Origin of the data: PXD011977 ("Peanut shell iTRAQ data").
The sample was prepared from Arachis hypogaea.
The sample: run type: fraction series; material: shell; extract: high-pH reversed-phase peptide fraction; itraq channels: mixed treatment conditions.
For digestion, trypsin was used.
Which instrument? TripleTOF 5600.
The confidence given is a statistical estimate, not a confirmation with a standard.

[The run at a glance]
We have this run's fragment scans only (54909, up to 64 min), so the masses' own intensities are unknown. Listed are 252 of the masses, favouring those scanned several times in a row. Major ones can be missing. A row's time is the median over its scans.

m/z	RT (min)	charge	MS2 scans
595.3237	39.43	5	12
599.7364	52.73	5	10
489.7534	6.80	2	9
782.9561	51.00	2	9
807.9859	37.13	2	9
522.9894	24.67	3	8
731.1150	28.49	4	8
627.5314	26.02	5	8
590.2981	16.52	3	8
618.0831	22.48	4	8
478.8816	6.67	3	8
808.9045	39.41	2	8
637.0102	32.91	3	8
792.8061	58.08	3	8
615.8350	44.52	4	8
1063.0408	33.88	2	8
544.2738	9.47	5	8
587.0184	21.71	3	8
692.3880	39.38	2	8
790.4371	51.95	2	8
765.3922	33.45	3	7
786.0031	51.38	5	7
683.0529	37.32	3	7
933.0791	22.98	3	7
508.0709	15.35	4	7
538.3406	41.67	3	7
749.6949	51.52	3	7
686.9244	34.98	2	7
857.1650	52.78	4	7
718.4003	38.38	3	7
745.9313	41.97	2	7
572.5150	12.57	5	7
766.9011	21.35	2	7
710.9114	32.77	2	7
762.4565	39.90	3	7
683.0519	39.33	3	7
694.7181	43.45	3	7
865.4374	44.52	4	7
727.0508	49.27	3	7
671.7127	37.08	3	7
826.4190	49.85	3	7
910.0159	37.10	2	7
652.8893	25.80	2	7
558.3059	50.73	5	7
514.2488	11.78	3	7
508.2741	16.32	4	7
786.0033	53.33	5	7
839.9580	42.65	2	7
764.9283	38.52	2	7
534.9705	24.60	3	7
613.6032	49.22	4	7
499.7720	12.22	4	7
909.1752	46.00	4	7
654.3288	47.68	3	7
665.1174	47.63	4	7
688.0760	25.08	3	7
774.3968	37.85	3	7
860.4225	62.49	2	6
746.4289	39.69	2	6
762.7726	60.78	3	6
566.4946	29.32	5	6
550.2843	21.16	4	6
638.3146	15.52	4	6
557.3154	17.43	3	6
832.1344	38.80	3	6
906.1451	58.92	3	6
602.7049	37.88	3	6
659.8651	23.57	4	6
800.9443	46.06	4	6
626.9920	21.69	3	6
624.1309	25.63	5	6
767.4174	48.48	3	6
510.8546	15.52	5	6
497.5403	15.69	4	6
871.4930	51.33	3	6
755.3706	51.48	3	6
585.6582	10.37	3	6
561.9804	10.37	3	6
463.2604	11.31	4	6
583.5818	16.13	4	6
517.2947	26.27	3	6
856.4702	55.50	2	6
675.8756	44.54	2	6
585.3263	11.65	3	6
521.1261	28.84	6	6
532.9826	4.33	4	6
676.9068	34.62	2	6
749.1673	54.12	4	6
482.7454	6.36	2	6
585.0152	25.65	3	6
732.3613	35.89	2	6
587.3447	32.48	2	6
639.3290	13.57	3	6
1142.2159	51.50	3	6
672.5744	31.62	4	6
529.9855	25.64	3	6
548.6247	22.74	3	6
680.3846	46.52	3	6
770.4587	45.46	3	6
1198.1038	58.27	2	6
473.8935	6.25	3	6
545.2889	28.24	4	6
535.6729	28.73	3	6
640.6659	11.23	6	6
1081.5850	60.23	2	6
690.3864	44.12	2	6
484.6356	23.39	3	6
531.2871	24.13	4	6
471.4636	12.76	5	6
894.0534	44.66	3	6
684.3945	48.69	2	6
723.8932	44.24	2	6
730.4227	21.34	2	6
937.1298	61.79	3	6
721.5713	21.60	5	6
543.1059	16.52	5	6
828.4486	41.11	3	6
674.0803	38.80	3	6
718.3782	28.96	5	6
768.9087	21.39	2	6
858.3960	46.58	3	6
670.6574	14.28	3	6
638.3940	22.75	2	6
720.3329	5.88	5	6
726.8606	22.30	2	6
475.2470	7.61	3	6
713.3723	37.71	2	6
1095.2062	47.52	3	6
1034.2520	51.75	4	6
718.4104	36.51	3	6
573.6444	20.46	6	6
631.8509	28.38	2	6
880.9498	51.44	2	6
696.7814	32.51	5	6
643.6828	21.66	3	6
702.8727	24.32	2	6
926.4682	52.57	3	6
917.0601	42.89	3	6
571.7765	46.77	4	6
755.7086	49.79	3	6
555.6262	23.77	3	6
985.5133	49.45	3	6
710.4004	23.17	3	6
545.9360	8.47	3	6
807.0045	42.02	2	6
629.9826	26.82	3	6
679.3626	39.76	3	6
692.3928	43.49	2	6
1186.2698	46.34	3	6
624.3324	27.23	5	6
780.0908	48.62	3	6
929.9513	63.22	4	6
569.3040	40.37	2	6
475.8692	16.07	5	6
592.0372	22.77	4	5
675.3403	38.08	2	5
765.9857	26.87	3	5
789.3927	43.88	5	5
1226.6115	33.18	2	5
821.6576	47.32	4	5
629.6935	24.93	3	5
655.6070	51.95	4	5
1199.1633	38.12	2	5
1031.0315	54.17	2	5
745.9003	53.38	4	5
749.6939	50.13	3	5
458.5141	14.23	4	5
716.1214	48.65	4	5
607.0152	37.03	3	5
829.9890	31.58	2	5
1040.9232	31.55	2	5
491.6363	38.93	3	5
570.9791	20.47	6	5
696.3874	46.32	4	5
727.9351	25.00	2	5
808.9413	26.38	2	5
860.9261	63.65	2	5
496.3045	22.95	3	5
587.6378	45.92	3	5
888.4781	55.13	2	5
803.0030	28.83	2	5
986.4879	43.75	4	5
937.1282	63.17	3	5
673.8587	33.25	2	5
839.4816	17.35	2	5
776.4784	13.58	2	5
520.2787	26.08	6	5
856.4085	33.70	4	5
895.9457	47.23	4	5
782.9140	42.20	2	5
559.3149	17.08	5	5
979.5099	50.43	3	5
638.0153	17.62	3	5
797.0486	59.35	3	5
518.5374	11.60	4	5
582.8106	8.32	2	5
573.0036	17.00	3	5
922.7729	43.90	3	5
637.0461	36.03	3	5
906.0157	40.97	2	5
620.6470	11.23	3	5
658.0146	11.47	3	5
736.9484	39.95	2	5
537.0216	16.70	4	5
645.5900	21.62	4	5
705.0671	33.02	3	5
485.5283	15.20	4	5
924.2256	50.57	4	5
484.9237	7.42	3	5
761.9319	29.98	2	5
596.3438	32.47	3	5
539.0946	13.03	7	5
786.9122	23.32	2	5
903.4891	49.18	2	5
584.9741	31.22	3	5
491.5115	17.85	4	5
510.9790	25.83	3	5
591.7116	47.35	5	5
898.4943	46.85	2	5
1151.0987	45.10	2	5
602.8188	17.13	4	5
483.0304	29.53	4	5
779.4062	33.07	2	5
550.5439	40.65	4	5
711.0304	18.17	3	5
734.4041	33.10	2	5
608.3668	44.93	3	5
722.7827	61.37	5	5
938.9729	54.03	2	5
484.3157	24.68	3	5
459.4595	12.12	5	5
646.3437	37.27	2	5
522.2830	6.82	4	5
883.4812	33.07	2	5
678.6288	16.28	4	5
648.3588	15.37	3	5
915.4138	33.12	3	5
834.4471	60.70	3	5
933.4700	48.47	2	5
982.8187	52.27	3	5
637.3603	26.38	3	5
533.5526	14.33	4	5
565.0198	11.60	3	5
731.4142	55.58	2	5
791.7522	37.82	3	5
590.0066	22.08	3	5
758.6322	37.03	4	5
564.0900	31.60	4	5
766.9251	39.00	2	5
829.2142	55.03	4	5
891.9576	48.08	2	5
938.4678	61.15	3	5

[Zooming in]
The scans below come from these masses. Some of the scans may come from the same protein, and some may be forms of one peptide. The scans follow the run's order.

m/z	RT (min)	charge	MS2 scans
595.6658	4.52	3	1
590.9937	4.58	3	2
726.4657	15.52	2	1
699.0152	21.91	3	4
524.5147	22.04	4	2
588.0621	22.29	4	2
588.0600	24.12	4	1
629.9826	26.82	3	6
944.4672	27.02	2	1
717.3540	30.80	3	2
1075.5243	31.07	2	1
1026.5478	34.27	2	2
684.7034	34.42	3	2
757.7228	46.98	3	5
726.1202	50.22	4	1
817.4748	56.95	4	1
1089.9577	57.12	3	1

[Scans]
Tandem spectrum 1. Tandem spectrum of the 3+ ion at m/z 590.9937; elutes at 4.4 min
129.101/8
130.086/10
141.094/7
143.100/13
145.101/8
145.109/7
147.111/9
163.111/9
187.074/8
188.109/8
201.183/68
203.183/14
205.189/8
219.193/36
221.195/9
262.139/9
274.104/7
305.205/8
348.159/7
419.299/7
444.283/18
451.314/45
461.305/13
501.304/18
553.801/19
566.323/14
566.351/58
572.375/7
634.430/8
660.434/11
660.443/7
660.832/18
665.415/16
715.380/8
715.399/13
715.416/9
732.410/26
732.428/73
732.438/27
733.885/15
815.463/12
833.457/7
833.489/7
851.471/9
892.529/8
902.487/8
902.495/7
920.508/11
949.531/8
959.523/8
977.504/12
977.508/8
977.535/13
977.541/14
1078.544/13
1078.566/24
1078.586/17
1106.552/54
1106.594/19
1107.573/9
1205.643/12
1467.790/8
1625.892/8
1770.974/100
Best candidate: [+304.2054]-RGVDTSGEVDK[+304.2054], probability 99%
Source protein: Tyrosinase copper-binding domain-containing protein (Ahy_A03g011642, A0A445DRB1)
What each peak is: internal SGE at 274.104; y1 at 451.314; b1 at 461.305; b2-NH3 at 501.304; b8 2+ at 553.801; y2 at 566.351; b10 2+ at 660.832; y3 at 665.415; b4-NH3 at 715.399; b4 at 732.428; b5-H2O at 815.463; y5-H2O at 833.457; b5 at 833.489; y5 at 851.471; b6-H2O at 902.495; b6 at 920.508; a7 at 949.531; b7-H2O at 959.523; b7 at 977.535; a8 at 1078.586; b8 at 1106.594; b9 at 1205.643; precursor at 1770.974

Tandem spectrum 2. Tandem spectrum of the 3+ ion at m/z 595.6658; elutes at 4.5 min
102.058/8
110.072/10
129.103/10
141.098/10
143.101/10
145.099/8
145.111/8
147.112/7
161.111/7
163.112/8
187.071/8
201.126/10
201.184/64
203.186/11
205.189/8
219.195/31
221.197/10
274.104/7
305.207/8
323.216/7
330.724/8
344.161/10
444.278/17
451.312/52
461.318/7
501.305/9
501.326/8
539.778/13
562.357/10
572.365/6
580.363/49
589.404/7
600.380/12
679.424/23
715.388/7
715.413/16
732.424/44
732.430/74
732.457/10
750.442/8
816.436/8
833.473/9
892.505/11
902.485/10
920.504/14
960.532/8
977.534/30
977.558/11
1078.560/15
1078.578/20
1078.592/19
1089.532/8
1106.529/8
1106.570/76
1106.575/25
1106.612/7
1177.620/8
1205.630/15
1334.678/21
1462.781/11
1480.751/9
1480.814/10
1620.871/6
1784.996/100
Best candidate: [+304.2054]-RGVDTSGEVEK[+304.2054], probability 99%
Source protein: a variant or close relative of Tyrosinase copper-binding domain-containing protein (Ahy_A03g011642, A0A445DRB1)
What each peak is: internal SGE at 274.104; y1 at 451.312; b1 at 461.318; b2-NH3 at 501.305; y2-H2O at 562.357; y2 at 580.363; a3 at 589.404; b3-NH3 at 600.380; y3 at 679.424; b4-NH3 at 715.413; b4 at 732.430; b5-NH3 at 816.436; b5 at 833.473; a6 at 892.505; b6-H2O at 902.485; b6 at 920.504; b7 at 977.534; a8 at 1078.578; b8-NH3 at 1089.532; b8 at 1106.575; b9 at 1205.630; b10 at 1334.678; precursor at 1784.996

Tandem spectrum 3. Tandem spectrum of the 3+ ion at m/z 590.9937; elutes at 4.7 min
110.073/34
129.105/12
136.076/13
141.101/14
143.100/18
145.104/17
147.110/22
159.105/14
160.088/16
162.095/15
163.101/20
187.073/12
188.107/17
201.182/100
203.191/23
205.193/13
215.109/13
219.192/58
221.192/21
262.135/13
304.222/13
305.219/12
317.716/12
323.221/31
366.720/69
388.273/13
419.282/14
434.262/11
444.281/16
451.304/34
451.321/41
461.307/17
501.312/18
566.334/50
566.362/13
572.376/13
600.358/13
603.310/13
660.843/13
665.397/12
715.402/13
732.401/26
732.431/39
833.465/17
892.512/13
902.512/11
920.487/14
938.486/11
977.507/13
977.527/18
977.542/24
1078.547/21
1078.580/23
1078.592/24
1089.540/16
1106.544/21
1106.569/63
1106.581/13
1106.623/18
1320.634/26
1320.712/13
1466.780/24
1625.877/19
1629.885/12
Same precursor as scan 1 and at about the same time. Recurring here: that scan's b1, b4, b7, b10 2+ and y1.
Best candidate: [+304.2054]-RGVDTSGEVDK[+304.2054], probability 99%
Source protein: Tyrosinase copper-binding domain-containing protein (Ahy_A03g011642, A0A445DRB1)
What each peak is: b4 2+ at 366.720; y1 at 451.321; b1 at 461.307; b2-NH3 at 501.312; b10 2+ at 660.843; b4-NH3 at 715.402; b4 at 732.431; b5 at 833.465; b6-H2O at 902.512; y6-H2O at 920.487; b7 at 977.527; a8 at 1078.580; b8-NH3 at 1089.540; b8 at 1106.569

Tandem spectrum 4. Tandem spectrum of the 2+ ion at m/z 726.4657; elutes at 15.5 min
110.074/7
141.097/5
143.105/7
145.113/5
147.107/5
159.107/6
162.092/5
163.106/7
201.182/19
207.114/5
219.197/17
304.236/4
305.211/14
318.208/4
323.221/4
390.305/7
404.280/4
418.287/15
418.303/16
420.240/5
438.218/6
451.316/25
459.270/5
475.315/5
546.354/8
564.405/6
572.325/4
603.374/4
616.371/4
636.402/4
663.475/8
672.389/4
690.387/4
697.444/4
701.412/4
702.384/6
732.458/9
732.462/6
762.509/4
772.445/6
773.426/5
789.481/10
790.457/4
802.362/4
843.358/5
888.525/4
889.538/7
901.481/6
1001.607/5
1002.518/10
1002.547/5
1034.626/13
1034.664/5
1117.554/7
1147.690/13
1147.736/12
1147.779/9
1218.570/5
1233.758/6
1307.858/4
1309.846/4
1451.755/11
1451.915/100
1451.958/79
Best candidate: [+304.2054]-IGAGSVVIK[+304.2054], probability 45%; [+304.2054]-IGAGSVVLK[+304.2054], probability 45%
I/L variants: identical fragment masses.
Source protein: serine O-acetyltransferase (Ahy_B07g088804, A0A444YFK6)
What each peak is for the leading candidate: a1 at 390.305; b1 at 418.303; y1 at 451.316; b2 at 475.315; b3 at 546.354; y2 at 564.405; b4 at 603.374; y3 at 663.475; b5-H2O at 672.389; b6 at 789.481; y8 at 1034.664

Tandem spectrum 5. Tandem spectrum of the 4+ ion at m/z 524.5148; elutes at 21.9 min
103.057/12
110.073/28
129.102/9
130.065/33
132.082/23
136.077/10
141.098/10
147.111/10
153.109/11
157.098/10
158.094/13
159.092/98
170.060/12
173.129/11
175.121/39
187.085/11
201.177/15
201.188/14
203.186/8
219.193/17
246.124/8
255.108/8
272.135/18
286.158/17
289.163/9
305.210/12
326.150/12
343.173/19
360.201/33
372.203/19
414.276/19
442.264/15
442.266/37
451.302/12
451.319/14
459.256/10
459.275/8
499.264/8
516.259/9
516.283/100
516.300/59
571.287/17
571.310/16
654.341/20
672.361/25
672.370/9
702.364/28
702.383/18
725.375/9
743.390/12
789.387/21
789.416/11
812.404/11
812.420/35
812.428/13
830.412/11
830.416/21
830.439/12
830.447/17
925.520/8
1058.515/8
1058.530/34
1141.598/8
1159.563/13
Best candidate: [+304.2054]-HETASIDTFSWGVANR, probability 99%
Source protein: Glutamine synthetase (Ahy_A04g021317, A0A445DJX1)
What each peak is: imm. H at 110.073; y1-NH3 at 158.094; imm. W at 159.092; y1 at 175.121; y2-NH3 at 272.135; b2 2+ at 286.158; y2 at 289.163; intact tag at 305.210; y3-NH3 at 343.173; y3 at 360.201; b4 2+ at 372.203; a1 at 414.276; b1 at 442.266; y4 at 459.275; y5-NH3 at 499.264; y5 at 516.283; b8-H2O 2+ at 571.287; b2 at 571.310; b3-H2O at 654.341; b3 at 672.361; y6 at 702.364; b4-H2O at 725.375; b4 at 743.390; y7 at 789.387; b5-H2O at 812.420; b5 at 830.439; b6-H2O at 925.520; b7 at 1058.530; b8-H2O at 1141.598; b8 at 1159.563

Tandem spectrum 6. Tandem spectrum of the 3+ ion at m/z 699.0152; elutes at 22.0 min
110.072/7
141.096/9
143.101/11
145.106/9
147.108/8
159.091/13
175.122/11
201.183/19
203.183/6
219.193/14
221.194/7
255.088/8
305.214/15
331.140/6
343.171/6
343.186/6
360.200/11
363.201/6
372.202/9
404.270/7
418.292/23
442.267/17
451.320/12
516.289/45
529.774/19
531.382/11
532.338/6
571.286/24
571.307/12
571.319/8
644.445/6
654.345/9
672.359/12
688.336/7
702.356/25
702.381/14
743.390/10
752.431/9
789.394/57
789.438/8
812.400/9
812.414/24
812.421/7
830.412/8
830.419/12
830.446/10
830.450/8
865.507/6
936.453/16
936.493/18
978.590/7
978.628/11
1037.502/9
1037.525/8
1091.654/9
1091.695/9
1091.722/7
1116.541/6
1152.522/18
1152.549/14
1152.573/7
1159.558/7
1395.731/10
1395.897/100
The same neutral mass as scan 5, at another charge and at about the same time. Recurring here: scan 5's b3, b4, b4 2+, y1, y3, y5, y6 and y7.
Best candidate: [+304.2054]-HETASIDTFSWGVANR, probability 99%
Source protein: Glutamine synthetase (Ahy_A04g021317, A0A445DJX1)
What each peak is: imm. H at 110.072; imm. W at 159.091; y1 at 175.122; intact tag at 305.214; internal SWG at 331.140; y3-NH3 at 343.171; y3 at 360.200; b4-H2O 2+ at 363.201; b4 2+ at 372.202; b1 at 442.267; y5 at 516.289; b7 2+ at 529.774; b8-H2O 2+ at 571.286; b2 at 571.319; b3-H2O at 654.345; b3 at 672.359; b10-H2O 2+ at 688.336; y6 at 702.356; b4 at 743.390; y7 at 789.394; b5-H2O at 812.421; b5 at 830.419; y8 at 936.453; y9 at 1037.525; y10 at 1152.549

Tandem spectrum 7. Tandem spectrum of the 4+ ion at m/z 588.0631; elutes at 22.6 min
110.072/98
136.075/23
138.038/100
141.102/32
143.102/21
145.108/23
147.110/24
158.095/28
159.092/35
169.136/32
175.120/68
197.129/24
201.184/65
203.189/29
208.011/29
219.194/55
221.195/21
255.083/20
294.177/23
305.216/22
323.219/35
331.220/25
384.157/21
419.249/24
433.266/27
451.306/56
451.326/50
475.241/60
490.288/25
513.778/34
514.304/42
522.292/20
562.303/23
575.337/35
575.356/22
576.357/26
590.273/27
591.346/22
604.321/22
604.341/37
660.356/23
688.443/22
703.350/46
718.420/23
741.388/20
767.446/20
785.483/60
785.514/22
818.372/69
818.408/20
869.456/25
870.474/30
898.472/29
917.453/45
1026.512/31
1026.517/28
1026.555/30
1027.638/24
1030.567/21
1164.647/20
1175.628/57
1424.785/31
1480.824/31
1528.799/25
Best candidate: [+304.2054]-RNAN[+0.9840]HQPPVLVDLDWNR, probability 65%; [+304.2054]-RN[+0.9840]ANHQPPVLVDLDWNR, probability 20%; [+304.2054]-R[+0.9840]NANHQPPVLVDLDWNR, probability 5%
The doubt is over which residue is modified.
Source protein: Tyrosinase copper-binding domain-containing protein (Ahy_A03g011642, A0A445DRB1)
What each peak is for the leading candidate: imm. H at 110.072; y1-NH3 at 158.095; imm. W at 159.092; y1 at 175.120; intact tag at 305.216; y3 at 475.241; b6 2+ at 513.778; b7 2+ at 562.303; b2 at 575.356; y4 at 590.273; b9 2+ at 660.356; y5 at 703.350; y6 at 818.372; b5 at 898.472; y7 at 917.453; b6 at 1026.555

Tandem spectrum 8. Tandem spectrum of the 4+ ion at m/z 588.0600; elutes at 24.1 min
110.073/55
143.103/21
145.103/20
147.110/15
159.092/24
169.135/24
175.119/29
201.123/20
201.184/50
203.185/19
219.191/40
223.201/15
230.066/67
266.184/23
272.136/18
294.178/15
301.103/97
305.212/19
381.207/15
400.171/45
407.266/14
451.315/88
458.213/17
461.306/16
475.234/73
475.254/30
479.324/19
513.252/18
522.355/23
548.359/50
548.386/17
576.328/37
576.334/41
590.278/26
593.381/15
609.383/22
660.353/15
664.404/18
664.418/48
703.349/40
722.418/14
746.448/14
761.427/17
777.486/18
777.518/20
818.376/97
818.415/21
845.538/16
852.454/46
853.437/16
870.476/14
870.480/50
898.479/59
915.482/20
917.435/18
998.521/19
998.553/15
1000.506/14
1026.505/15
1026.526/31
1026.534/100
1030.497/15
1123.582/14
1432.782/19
Best candidate: [+304.2054]-RN[+0.9840]ANHQPPVLVDLDWNR, probability 65%; [+304.2054]-R[+0.9840]NANHQPPVLVDLDWNR, probability 30%; [+304.2054]-RNAN[+0.9840]HQPPVLVDLDWNR, probability 5%
The doubt is over which residue is modified.
Source protein: Tyrosinase copper-binding domain-containing protein (Ahy_A03g011642, A0A445DRB1)
What each peak is for the leading candidate: imm. H at 110.073; imm. W at 159.092; y1 at 175.119; y2-NH3 at 272.136; internal PPV at 294.178; intact tag at 305.212; b4 2+ at 381.207; y3-NH3 at 458.213; b1 at 461.306; y3 at 475.234; b2 at 576.334; y4 at 590.278; b9 2+ at 660.353; y5 at 703.349; b4 at 761.427; y6 at 818.376; a5 at 870.476; b5 at 898.479; y7 at 917.435; b6 at 1026.534; b7 at 1123.582; b10 at 1432.782

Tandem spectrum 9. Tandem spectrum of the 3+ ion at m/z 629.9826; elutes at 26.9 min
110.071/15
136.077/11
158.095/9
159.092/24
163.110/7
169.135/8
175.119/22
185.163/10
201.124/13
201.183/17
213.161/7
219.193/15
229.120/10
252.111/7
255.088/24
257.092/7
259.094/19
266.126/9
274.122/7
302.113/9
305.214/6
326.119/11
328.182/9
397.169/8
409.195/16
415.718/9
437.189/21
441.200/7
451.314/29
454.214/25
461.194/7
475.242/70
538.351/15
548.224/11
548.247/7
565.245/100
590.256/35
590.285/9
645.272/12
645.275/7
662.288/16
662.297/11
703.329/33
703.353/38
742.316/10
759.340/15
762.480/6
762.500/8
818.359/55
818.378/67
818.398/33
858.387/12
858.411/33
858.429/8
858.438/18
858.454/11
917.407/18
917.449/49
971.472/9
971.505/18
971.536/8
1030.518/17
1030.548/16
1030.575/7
Best candidate: NANHQPPVLVDLDWNR, probability 99%
Source protein: Tyrosinase copper-binding domain-containing protein (Ahy_A03g011642, A0A445DRB1)
What each peak is: imm. H at 110.071; a2 at 158.095; imm. W at 159.092; y1 at 175.119; internal VL-CO at 185.163; internal DL-CO at 201.124; internal VL at 213.161; internal DL at 229.120; internal NH at 252.111; internal HQ at 266.126; b5-H2O 2+ at 274.122; internal DW at 302.113; a4 at 409.195; b4 at 437.189; y3 at 475.242; b5-NH3 at 548.224; b5 at 565.245; b6-NH3 at 645.275; b6 at 662.297; y5 at 703.353; b7-NH3 at 742.316; b7 at 759.340; y6 at 818.378; b8 at 858.429; y7 at 917.449; b9 at 971.505; y8 at 1030.518

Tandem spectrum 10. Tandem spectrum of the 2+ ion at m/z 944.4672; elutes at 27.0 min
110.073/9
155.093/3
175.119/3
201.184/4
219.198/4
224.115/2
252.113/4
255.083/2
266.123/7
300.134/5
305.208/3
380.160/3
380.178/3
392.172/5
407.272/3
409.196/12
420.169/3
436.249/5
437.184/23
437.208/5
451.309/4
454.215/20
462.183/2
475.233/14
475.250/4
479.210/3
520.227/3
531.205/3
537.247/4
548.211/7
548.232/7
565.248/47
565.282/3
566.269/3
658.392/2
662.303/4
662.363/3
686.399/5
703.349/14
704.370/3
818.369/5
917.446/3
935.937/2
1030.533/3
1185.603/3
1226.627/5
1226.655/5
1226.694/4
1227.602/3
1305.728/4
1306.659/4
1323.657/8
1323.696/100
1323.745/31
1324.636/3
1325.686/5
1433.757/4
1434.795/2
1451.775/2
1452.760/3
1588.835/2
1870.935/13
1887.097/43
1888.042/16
The same neutral mass as scan 9, at another charge and at about the same time. The peaks in common include that scan's b5, b6, y1, y3, y5, y6, y7 and y8.
Best candidate: NANHQPPVLVDLDWNR, probability 99%
Source protein: Tyrosinase copper-binding domain-containing protein (Ahy_A03g011642, A0A445DRB1)
What each peak is: imm. H at 110.073; y1 at 175.119; internal HQ at 266.123; b3 at 300.134; a4 at 409.196; b4-NH3 at 420.169; b4 at 437.184; y3 at 475.233; b5-NH3 at 548.211; b5 at 565.248; b6 at 662.303; y11 2+ at 662.363; y5 at 703.349; y6 at 818.369; y7 at 917.446; y8 at 1030.533; b11 at 1185.603; y10 at 1226.655; y11-NH3 at 1306.659; y11 at 1323.696; y12-H2O at 1433.757; y12 at 1451.775; y13 at 1588.835

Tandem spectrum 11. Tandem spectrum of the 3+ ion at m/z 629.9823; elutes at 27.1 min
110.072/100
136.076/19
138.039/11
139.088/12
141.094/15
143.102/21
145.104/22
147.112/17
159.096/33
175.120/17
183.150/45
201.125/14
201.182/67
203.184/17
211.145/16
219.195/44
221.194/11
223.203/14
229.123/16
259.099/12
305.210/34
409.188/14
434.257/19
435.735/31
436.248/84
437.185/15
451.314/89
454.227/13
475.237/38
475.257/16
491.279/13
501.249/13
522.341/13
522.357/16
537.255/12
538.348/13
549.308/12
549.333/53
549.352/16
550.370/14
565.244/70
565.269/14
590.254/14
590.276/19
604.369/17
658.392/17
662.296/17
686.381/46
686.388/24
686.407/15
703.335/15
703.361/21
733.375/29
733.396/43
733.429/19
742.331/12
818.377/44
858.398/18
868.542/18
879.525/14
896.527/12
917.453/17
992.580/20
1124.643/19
The same precursor as scan 9 and at about the same time. Shared peaks include that scan's b4, b5, b6, y1, y3, y5, y6 and y7.
Best candidate: NANHQPPVLVDLDWNR, probability 99%
Source protein: Tyrosinase copper-binding domain-containing protein (Ahy_A03g011642, A0A445DRB1)
What each peak is: imm. H at 110.072; y1 at 175.120; b4 at 437.185; y3 at 475.237; a5 at 537.255; b5 at 565.244; y4 at 590.276; b6 at 662.296; y5 at 703.361; b7-NH3 at 742.331; y6 at 818.377; y7 at 917.453

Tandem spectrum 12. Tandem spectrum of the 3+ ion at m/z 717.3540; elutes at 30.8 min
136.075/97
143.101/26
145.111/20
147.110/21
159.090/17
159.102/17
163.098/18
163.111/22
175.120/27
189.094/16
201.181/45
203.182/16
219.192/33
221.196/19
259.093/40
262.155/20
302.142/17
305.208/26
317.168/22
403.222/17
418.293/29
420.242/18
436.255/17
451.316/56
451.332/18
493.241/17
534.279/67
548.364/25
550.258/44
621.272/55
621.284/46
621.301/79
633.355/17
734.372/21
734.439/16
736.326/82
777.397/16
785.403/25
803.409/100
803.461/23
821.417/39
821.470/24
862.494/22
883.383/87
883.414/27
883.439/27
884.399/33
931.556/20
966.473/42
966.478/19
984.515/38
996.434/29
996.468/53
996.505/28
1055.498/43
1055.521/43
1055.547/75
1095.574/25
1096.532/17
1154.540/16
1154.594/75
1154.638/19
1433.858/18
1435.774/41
Best candidate: [+304.2054]-NDVTSYAVIFDAGSSGSR, probability 98%
Source protein: Apyrase (Ahy_B06g084339, A0A444YRM9)
What each peak is: imm. Y at 136.075; y1 at 175.120; y2 at 262.155; y3-NH3 at 302.142; y5 at 493.241; b2 at 534.279; y6 at 550.258; y7 at 621.301; b3 at 633.355; y8 at 736.326; b5-H2O at 803.409; b5 at 821.417; y9 at 883.383; b6-H2O at 966.478; y10 at 996.468; b7 at 1055.521; b8 at 1154.594

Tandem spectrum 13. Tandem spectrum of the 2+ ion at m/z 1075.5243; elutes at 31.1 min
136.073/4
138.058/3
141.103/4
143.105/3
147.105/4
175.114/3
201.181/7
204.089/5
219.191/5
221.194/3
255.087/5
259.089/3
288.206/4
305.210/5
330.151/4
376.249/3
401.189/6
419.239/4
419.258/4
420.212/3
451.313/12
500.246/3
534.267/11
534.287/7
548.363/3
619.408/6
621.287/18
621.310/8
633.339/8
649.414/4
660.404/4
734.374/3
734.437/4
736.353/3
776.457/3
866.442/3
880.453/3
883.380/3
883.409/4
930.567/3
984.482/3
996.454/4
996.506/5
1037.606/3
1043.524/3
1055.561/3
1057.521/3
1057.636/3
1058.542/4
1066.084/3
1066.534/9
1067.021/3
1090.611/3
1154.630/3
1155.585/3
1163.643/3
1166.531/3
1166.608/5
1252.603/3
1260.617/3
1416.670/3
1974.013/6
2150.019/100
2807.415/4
Same neutral mass as scan 12, at another charge and at about the same time. Shared peaks include that scan's b2, b3, y1, y7, y9 and y10.
Best candidate: [+304.2054]-NDVTSYAVIFDAGSSGSR, probability 90%
Source protein: Apyrase (Ahy_B06g084339, A0A444YRM9)
What each peak is: imm. Y at 136.073; y1 at 175.114; intact tag at 305.210; b1 at 419.258; b2 at 534.287; y7 at 621.287; b3 at 633.339; y9 at 883.380; b6 at 984.482; y10 at 996.454; precursor-H2O 2+ at 1066.534; precursor-NH3 2+ at 1067.021; y14 at 1416.670

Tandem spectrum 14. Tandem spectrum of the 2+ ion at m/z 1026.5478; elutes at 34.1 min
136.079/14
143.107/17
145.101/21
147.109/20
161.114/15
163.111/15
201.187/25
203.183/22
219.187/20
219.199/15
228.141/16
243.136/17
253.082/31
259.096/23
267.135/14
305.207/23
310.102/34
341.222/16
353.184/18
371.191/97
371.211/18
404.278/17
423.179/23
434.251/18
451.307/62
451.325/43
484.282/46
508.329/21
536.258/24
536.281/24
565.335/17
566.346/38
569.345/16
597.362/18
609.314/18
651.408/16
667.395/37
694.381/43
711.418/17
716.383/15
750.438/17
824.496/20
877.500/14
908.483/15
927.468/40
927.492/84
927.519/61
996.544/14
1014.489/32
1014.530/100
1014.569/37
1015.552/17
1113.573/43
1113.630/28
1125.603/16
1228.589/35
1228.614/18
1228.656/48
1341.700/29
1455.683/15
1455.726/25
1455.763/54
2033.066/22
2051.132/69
Best candidate: LEQLLNLDVSPYTDK[+304.2054], probability 99%
Source protein: Glutamine synthetase (Ahy_A04g021317, A0A445DJX1)
What each peak is: imm. Y at 136.079; b2 at 243.136; internal LLN at 341.222; b3-H2O at 353.184; b3 at 371.191; y1 at 451.325; b4 at 484.282; y2 at 566.346; b5 at 597.362; y3 at 667.395; b6-NH3 at 694.381; b6 at 711.418; b7 at 824.496; y5 at 927.519; y6-H2O at 996.544; y6 at 1014.530; y7 at 1113.630; b10 at 1125.603; y8 at 1228.656; y9 at 1341.700; y10 at 1455.763

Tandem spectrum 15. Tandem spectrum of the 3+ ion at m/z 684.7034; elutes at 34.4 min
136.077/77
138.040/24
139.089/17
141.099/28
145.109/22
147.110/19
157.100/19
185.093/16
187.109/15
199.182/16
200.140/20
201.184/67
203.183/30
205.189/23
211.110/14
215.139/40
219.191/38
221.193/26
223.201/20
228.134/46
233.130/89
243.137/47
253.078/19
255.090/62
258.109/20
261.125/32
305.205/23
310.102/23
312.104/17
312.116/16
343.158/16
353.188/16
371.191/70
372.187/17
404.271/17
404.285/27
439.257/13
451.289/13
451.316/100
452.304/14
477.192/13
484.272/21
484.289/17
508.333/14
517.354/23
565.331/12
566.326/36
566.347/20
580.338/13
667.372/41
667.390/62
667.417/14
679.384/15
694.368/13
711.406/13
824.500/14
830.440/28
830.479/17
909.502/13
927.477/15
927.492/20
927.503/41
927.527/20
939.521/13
The same neutral mass as scan 14, in a different charge state and at about the same time. Shared peaks include that scan's b3, b4, b6, b7, y1, y2, y3 and y5.
Best candidate: LEQLLNLDVSPYTDK[+304.2054], probability 99%
Source protein: Glutamine synthetase (Ahy_A04g021317, A0A445DJX1)
What each peak is: imm. Y at 136.077; a2 at 215.139; b2 at 243.137; internal NLD at 343.158; b3-H2O at 353.188; b3 at 371.191; y1 at 451.316; b4 at 484.272; y2 at 566.347; b5-NH3 at 580.338; y3 at 667.390; b6-NH3 at 694.368; b6 at 711.406; b7 at 824.500; y4 at 830.440; y5-H2O at 909.502; y5 at 927.503; b8 at 939.521

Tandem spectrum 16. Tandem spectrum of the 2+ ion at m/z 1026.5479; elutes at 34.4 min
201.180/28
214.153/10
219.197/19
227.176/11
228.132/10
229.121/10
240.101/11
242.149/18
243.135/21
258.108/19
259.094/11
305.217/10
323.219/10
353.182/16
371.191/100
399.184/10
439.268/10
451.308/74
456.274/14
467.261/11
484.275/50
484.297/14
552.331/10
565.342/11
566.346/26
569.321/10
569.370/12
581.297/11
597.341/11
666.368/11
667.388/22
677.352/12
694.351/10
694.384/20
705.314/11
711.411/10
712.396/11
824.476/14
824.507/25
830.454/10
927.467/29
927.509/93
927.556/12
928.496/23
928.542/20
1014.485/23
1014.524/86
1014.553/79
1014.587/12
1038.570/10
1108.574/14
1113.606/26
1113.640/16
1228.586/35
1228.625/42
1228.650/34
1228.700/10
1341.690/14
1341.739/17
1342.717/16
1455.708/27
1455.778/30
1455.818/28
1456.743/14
Same precursor as scan 14 and at about the same time. Shared peaks include scan 14's b3, b4, b6, y2, y3, y5, y7 and y10.
Best candidate: LEQLLNLDVSPYTDK[+304.2054], probability 99%
Source protein: Glutamine synthetase (Ahy_A04g021317, A0A445DJX1)
What each peak is: internal QL-CO at 214.153; internal LL at 227.176; internal LN at 228.132; internal QL at 242.149; b2 at 243.135; internal EQ at 258.108; b3-H2O at 353.182; b3 at 371.191; internal DVSP at 399.184; b4 at 484.275; y2 at 566.346; y3 at 667.388; b6-NH3 at 694.384; b6 at 711.411; b7 at 824.476; y4 at 830.454; y5 at 927.509; y6 at 1014.553; b9 at 1038.570; b10-NH3 at 1108.574; y7 at 1113.606; y8 at 1228.625; y9 at 1341.739; y10 at 1455.778

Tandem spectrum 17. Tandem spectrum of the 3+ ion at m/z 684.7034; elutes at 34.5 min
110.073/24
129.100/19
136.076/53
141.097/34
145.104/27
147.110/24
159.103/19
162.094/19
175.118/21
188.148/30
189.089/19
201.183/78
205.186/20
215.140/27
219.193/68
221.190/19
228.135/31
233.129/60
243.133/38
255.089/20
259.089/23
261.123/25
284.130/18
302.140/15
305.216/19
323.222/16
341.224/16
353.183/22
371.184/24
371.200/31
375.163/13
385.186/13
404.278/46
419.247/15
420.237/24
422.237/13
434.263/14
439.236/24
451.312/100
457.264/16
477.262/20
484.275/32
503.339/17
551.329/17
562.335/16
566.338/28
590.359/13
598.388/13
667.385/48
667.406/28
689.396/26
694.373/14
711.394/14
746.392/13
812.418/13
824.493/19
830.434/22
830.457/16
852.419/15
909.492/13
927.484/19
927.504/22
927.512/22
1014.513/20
Same precursor as scan 15 and at about the same time. The peaks in common include that scan's b4, b6, b7, y1, y2, y3, y4 and y5.
Best candidate: LEQLLNLDVSPYTDK[+304.2054], probability 99%
Source protein: Glutamine synthetase (Ahy_A04g021317, A0A445DJX1)
What each peak is: imm. Y at 136.076; a2 at 215.140; b2 at 243.133; b3-H2O at 353.183; b3 at 371.200; y1 at 451.312; b4 at 484.275; y2 at 566.338; y3 at 667.385; b6-NH3 at 694.373; b6 at 711.394; b7 at 824.493; y4 at 830.457; y5-H2O at 909.492; y5 at 927.512

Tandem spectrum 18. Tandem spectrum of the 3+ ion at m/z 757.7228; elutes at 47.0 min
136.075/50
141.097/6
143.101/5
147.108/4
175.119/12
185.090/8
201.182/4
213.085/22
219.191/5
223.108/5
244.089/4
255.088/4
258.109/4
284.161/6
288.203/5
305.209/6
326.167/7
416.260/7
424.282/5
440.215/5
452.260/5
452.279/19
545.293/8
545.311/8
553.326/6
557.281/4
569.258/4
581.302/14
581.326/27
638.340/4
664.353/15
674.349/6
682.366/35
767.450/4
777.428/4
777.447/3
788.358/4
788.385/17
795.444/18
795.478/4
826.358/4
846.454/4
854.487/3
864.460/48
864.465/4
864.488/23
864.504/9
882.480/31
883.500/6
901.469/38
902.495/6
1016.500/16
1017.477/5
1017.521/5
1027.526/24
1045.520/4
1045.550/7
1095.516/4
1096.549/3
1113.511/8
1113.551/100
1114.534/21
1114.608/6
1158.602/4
Best candidate: [+304.2054]-FETLSYLPDLNEEQLR, probability 99%
Source protein: Ribulose bisphosphate carboxylase small subunit, chloroplastic (RBCS, A0A444X9E1)
What each peak is: imm. Y at 136.075; y1 at 175.119; internal PD-CO at 185.090; internal PD at 213.085; internal EQ at 258.109; y2 at 288.203; y3 at 416.260; a1 at 424.282; internal PDLN at 440.215; b1 at 452.279; y4 at 545.311; a2 at 553.326; y9 2+ at 557.281; internal PDLNE at 569.258; b2 at 581.326; b3-H2O at 664.353; y5 at 674.349; b3 at 682.366; b4-H2O at 777.447; y6 at 788.385; b4 at 795.444; a5 at 854.487; b5-H2O at 864.488; b5 at 882.480; y7 at 901.469; y8 at 1016.500; b6-H2O at 1027.526; b6 at 1045.550; y9 at 1113.551

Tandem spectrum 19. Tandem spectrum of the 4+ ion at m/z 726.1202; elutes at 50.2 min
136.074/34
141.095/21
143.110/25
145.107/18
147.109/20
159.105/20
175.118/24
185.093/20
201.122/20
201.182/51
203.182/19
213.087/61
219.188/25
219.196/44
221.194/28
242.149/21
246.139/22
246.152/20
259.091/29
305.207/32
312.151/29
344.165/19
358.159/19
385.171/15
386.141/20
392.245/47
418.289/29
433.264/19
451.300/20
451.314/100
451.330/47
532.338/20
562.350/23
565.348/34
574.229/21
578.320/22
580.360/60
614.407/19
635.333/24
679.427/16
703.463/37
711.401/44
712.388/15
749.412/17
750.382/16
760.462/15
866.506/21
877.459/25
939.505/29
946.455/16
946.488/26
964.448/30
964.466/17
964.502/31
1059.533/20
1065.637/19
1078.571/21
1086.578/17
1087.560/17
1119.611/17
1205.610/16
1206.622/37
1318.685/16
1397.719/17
Best candidate: [+304.2054]-SWGNQSLQLADPDVFDIMEK[+304.2054], probability 99%
Source protein: Serine hydroxymethyltransferase (Ahy_B10g101420, A0A444WZH2)
What each peak is: internal PDV at 312.151; b1 at 392.245; y1 at 451.314; y2-H2O at 562.350; b2 at 578.320; y2 at 580.360; b3 at 635.333; y3 at 711.401; b5 at 877.459; y5 at 939.505; b6-H2O at 946.455; b6 at 964.466; b7-H2O at 1059.533; y6 at 1086.578; b8 at 1205.610; b9 at 1318.685; y9 at 1397.719

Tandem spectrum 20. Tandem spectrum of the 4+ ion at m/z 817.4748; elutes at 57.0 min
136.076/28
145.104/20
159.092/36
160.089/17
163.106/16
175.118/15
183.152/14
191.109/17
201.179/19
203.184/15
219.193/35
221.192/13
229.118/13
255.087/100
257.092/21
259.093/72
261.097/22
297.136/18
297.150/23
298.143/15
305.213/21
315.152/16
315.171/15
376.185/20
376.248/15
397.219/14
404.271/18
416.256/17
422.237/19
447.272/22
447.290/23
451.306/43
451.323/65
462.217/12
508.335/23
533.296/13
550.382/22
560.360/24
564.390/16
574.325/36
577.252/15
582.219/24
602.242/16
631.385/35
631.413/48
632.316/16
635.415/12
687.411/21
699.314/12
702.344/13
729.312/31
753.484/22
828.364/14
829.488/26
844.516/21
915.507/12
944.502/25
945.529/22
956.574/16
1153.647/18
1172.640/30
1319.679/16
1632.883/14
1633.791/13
Best candidate: [+304.2054]-AALAPTPLNPPNLPLVLNSITSFAVK[+304.2054], probability 90%
Source protein: Tyrosinase copper-binding domain-containing protein (Ahy_A03g011642, A0A445DRB1)
What each peak is: intact tag at 305.213; b1 at 376.248; b2 at 447.290; y1 at 451.323; y2 at 550.382; b3 at 560.360; b4 at 631.413; y6 at 956.574

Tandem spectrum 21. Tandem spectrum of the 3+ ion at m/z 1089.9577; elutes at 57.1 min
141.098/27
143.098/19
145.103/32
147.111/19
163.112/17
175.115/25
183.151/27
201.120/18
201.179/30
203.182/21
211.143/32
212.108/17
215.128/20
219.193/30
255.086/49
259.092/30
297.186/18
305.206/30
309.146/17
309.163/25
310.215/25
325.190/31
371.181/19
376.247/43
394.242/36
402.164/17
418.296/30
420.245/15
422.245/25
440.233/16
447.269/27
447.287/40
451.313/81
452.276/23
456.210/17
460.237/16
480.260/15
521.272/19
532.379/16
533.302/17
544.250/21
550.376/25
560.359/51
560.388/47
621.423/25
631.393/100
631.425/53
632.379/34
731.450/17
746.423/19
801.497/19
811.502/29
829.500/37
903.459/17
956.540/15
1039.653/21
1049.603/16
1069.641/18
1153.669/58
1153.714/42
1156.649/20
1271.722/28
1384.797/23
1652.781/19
Against scan 20, this peptide measures about 0.98 Da heavier. Recurring here: scan 20's b1, b2, b3, y1 and y2.
Best candidate: [+304.2054]-AALAPTPLNPPNLPLVLN[+0.9840]SITSFAVK[+304.2054], probability 85%
Source protein: Tyrosinase copper-binding domain-containing protein (Ahy_A03g011642, A0A445DRB1)
What each peak is: b1 at 376.247; b2 at 447.287; y1 at 451.313; a3 at 532.379; y2 at 550.376; b3 at 560.359; y3 at 621.423; b4 at 631.393; b6-H2O at 811.502; b6 at 829.500; b8 at 1039.653; y17-NH3 2+ at 1049.603; y7 at 1069.641; b9 at 1153.669; y9 at 1271.722; y10 at 1384.797

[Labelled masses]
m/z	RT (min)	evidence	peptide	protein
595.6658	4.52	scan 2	[+304.2054]-RGVDTSGEVEK[+304.2054]	a variant or close relative of Tyrosinase copper-binding domain-containing protein (A0A445DRB1)
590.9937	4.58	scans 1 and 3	[+304.2054]-RGVDTSGEVDK[+304.2054]	Tyrosinase copper-binding domain-containing protein (A0A445DRB1)
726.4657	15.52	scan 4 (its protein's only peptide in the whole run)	[+304.2054]-IGAGSVVIK[+304.2054] (I or L uncertain)	serine O-acetyltransferase (A0A444YFK6) (rests on one peptide)
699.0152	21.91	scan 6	[+304.2054]-HETASIDTFSWGVANR	Glutamine synthetase (A0A445DJX1)
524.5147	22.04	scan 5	[+304.2054]-HETASIDTFSWGVANR	Glutamine synthetase (A0A445DJX1)
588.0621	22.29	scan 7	[+304.2054]-RNAN[+0.9840]HQPPVLVDLDWNR (site uncertain)	Tyrosinase copper-binding domain-containing protein (A0A445DRB1)
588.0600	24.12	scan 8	[+304.2054]-RN[+0.9840]ANHQPPVLVDLDWNR (site uncertain)	Tyrosinase copper-binding domain-containing protein (A0A445DRB1)
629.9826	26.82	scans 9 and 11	NANHQPPVLVDLDWNR	Tyrosinase copper-binding domain-containing protein (A0A445DRB1)
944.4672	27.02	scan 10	NANHQPPVLVDLDWNR	Tyrosinase copper-binding domain-containing protein (A0A445DRB1)
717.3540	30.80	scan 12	[+304.2054]-NDVTSYAVIFDAGSSGSR	Apyrase (A0A444YRM9)
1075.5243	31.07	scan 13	[+304.2054]-NDVTSYAVIFDAGSSGSR	Apyrase (A0A444YRM9)
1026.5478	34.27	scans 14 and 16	LEQLLNLDVSPYTDK[+304.2054]	Glutamine synthetase (A0A445DJX1)
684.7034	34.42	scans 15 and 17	LEQLLNLDVSPYTDK[+304.2054]	Glutamine synthetase (A0A445DJX1)
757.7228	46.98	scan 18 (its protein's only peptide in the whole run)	[+304.2054]-FETLSYLPDLNEEQLR	RBCS (rests on one peptide)
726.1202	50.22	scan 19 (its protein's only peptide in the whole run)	[+304.2054]-SWGNQSLQLADPDVFDIMEK[+304.2054]	Serine hydroxymethyltransferase (A0A444WZH2) (rests on one peptide)
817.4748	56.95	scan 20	[+304.2054]-AALAPTPLNPPNLPLVLNSITSFAVK[+304.2054]	Tyrosinase copper-binding domain-containing protein (A0A445DRB1)
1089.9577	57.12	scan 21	[+304.2054]-AALAPTPLNPPNLPLVLN[+0.9840]SITSFAVK[+304.2054]	Tyrosinase copper-binding domain-containing protein (A0A445DRB1)

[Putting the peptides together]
- Scans 1, 2, 3, 7, 8, 9, 10, 11, 20 and 21: 5 peptides of Tyrosinase copper-binding domain-containing protein (Ahy_A03g011642, A0A445DRB1) or of its close relatives.
- Scans 5, 6, 14, 15, 16 and 17: 2 peptides of Glutamine synthetase (Ahy_A04g021317, A0A445DJX1). These scans cover residues 64-78 and 356-371 of its 842 residues.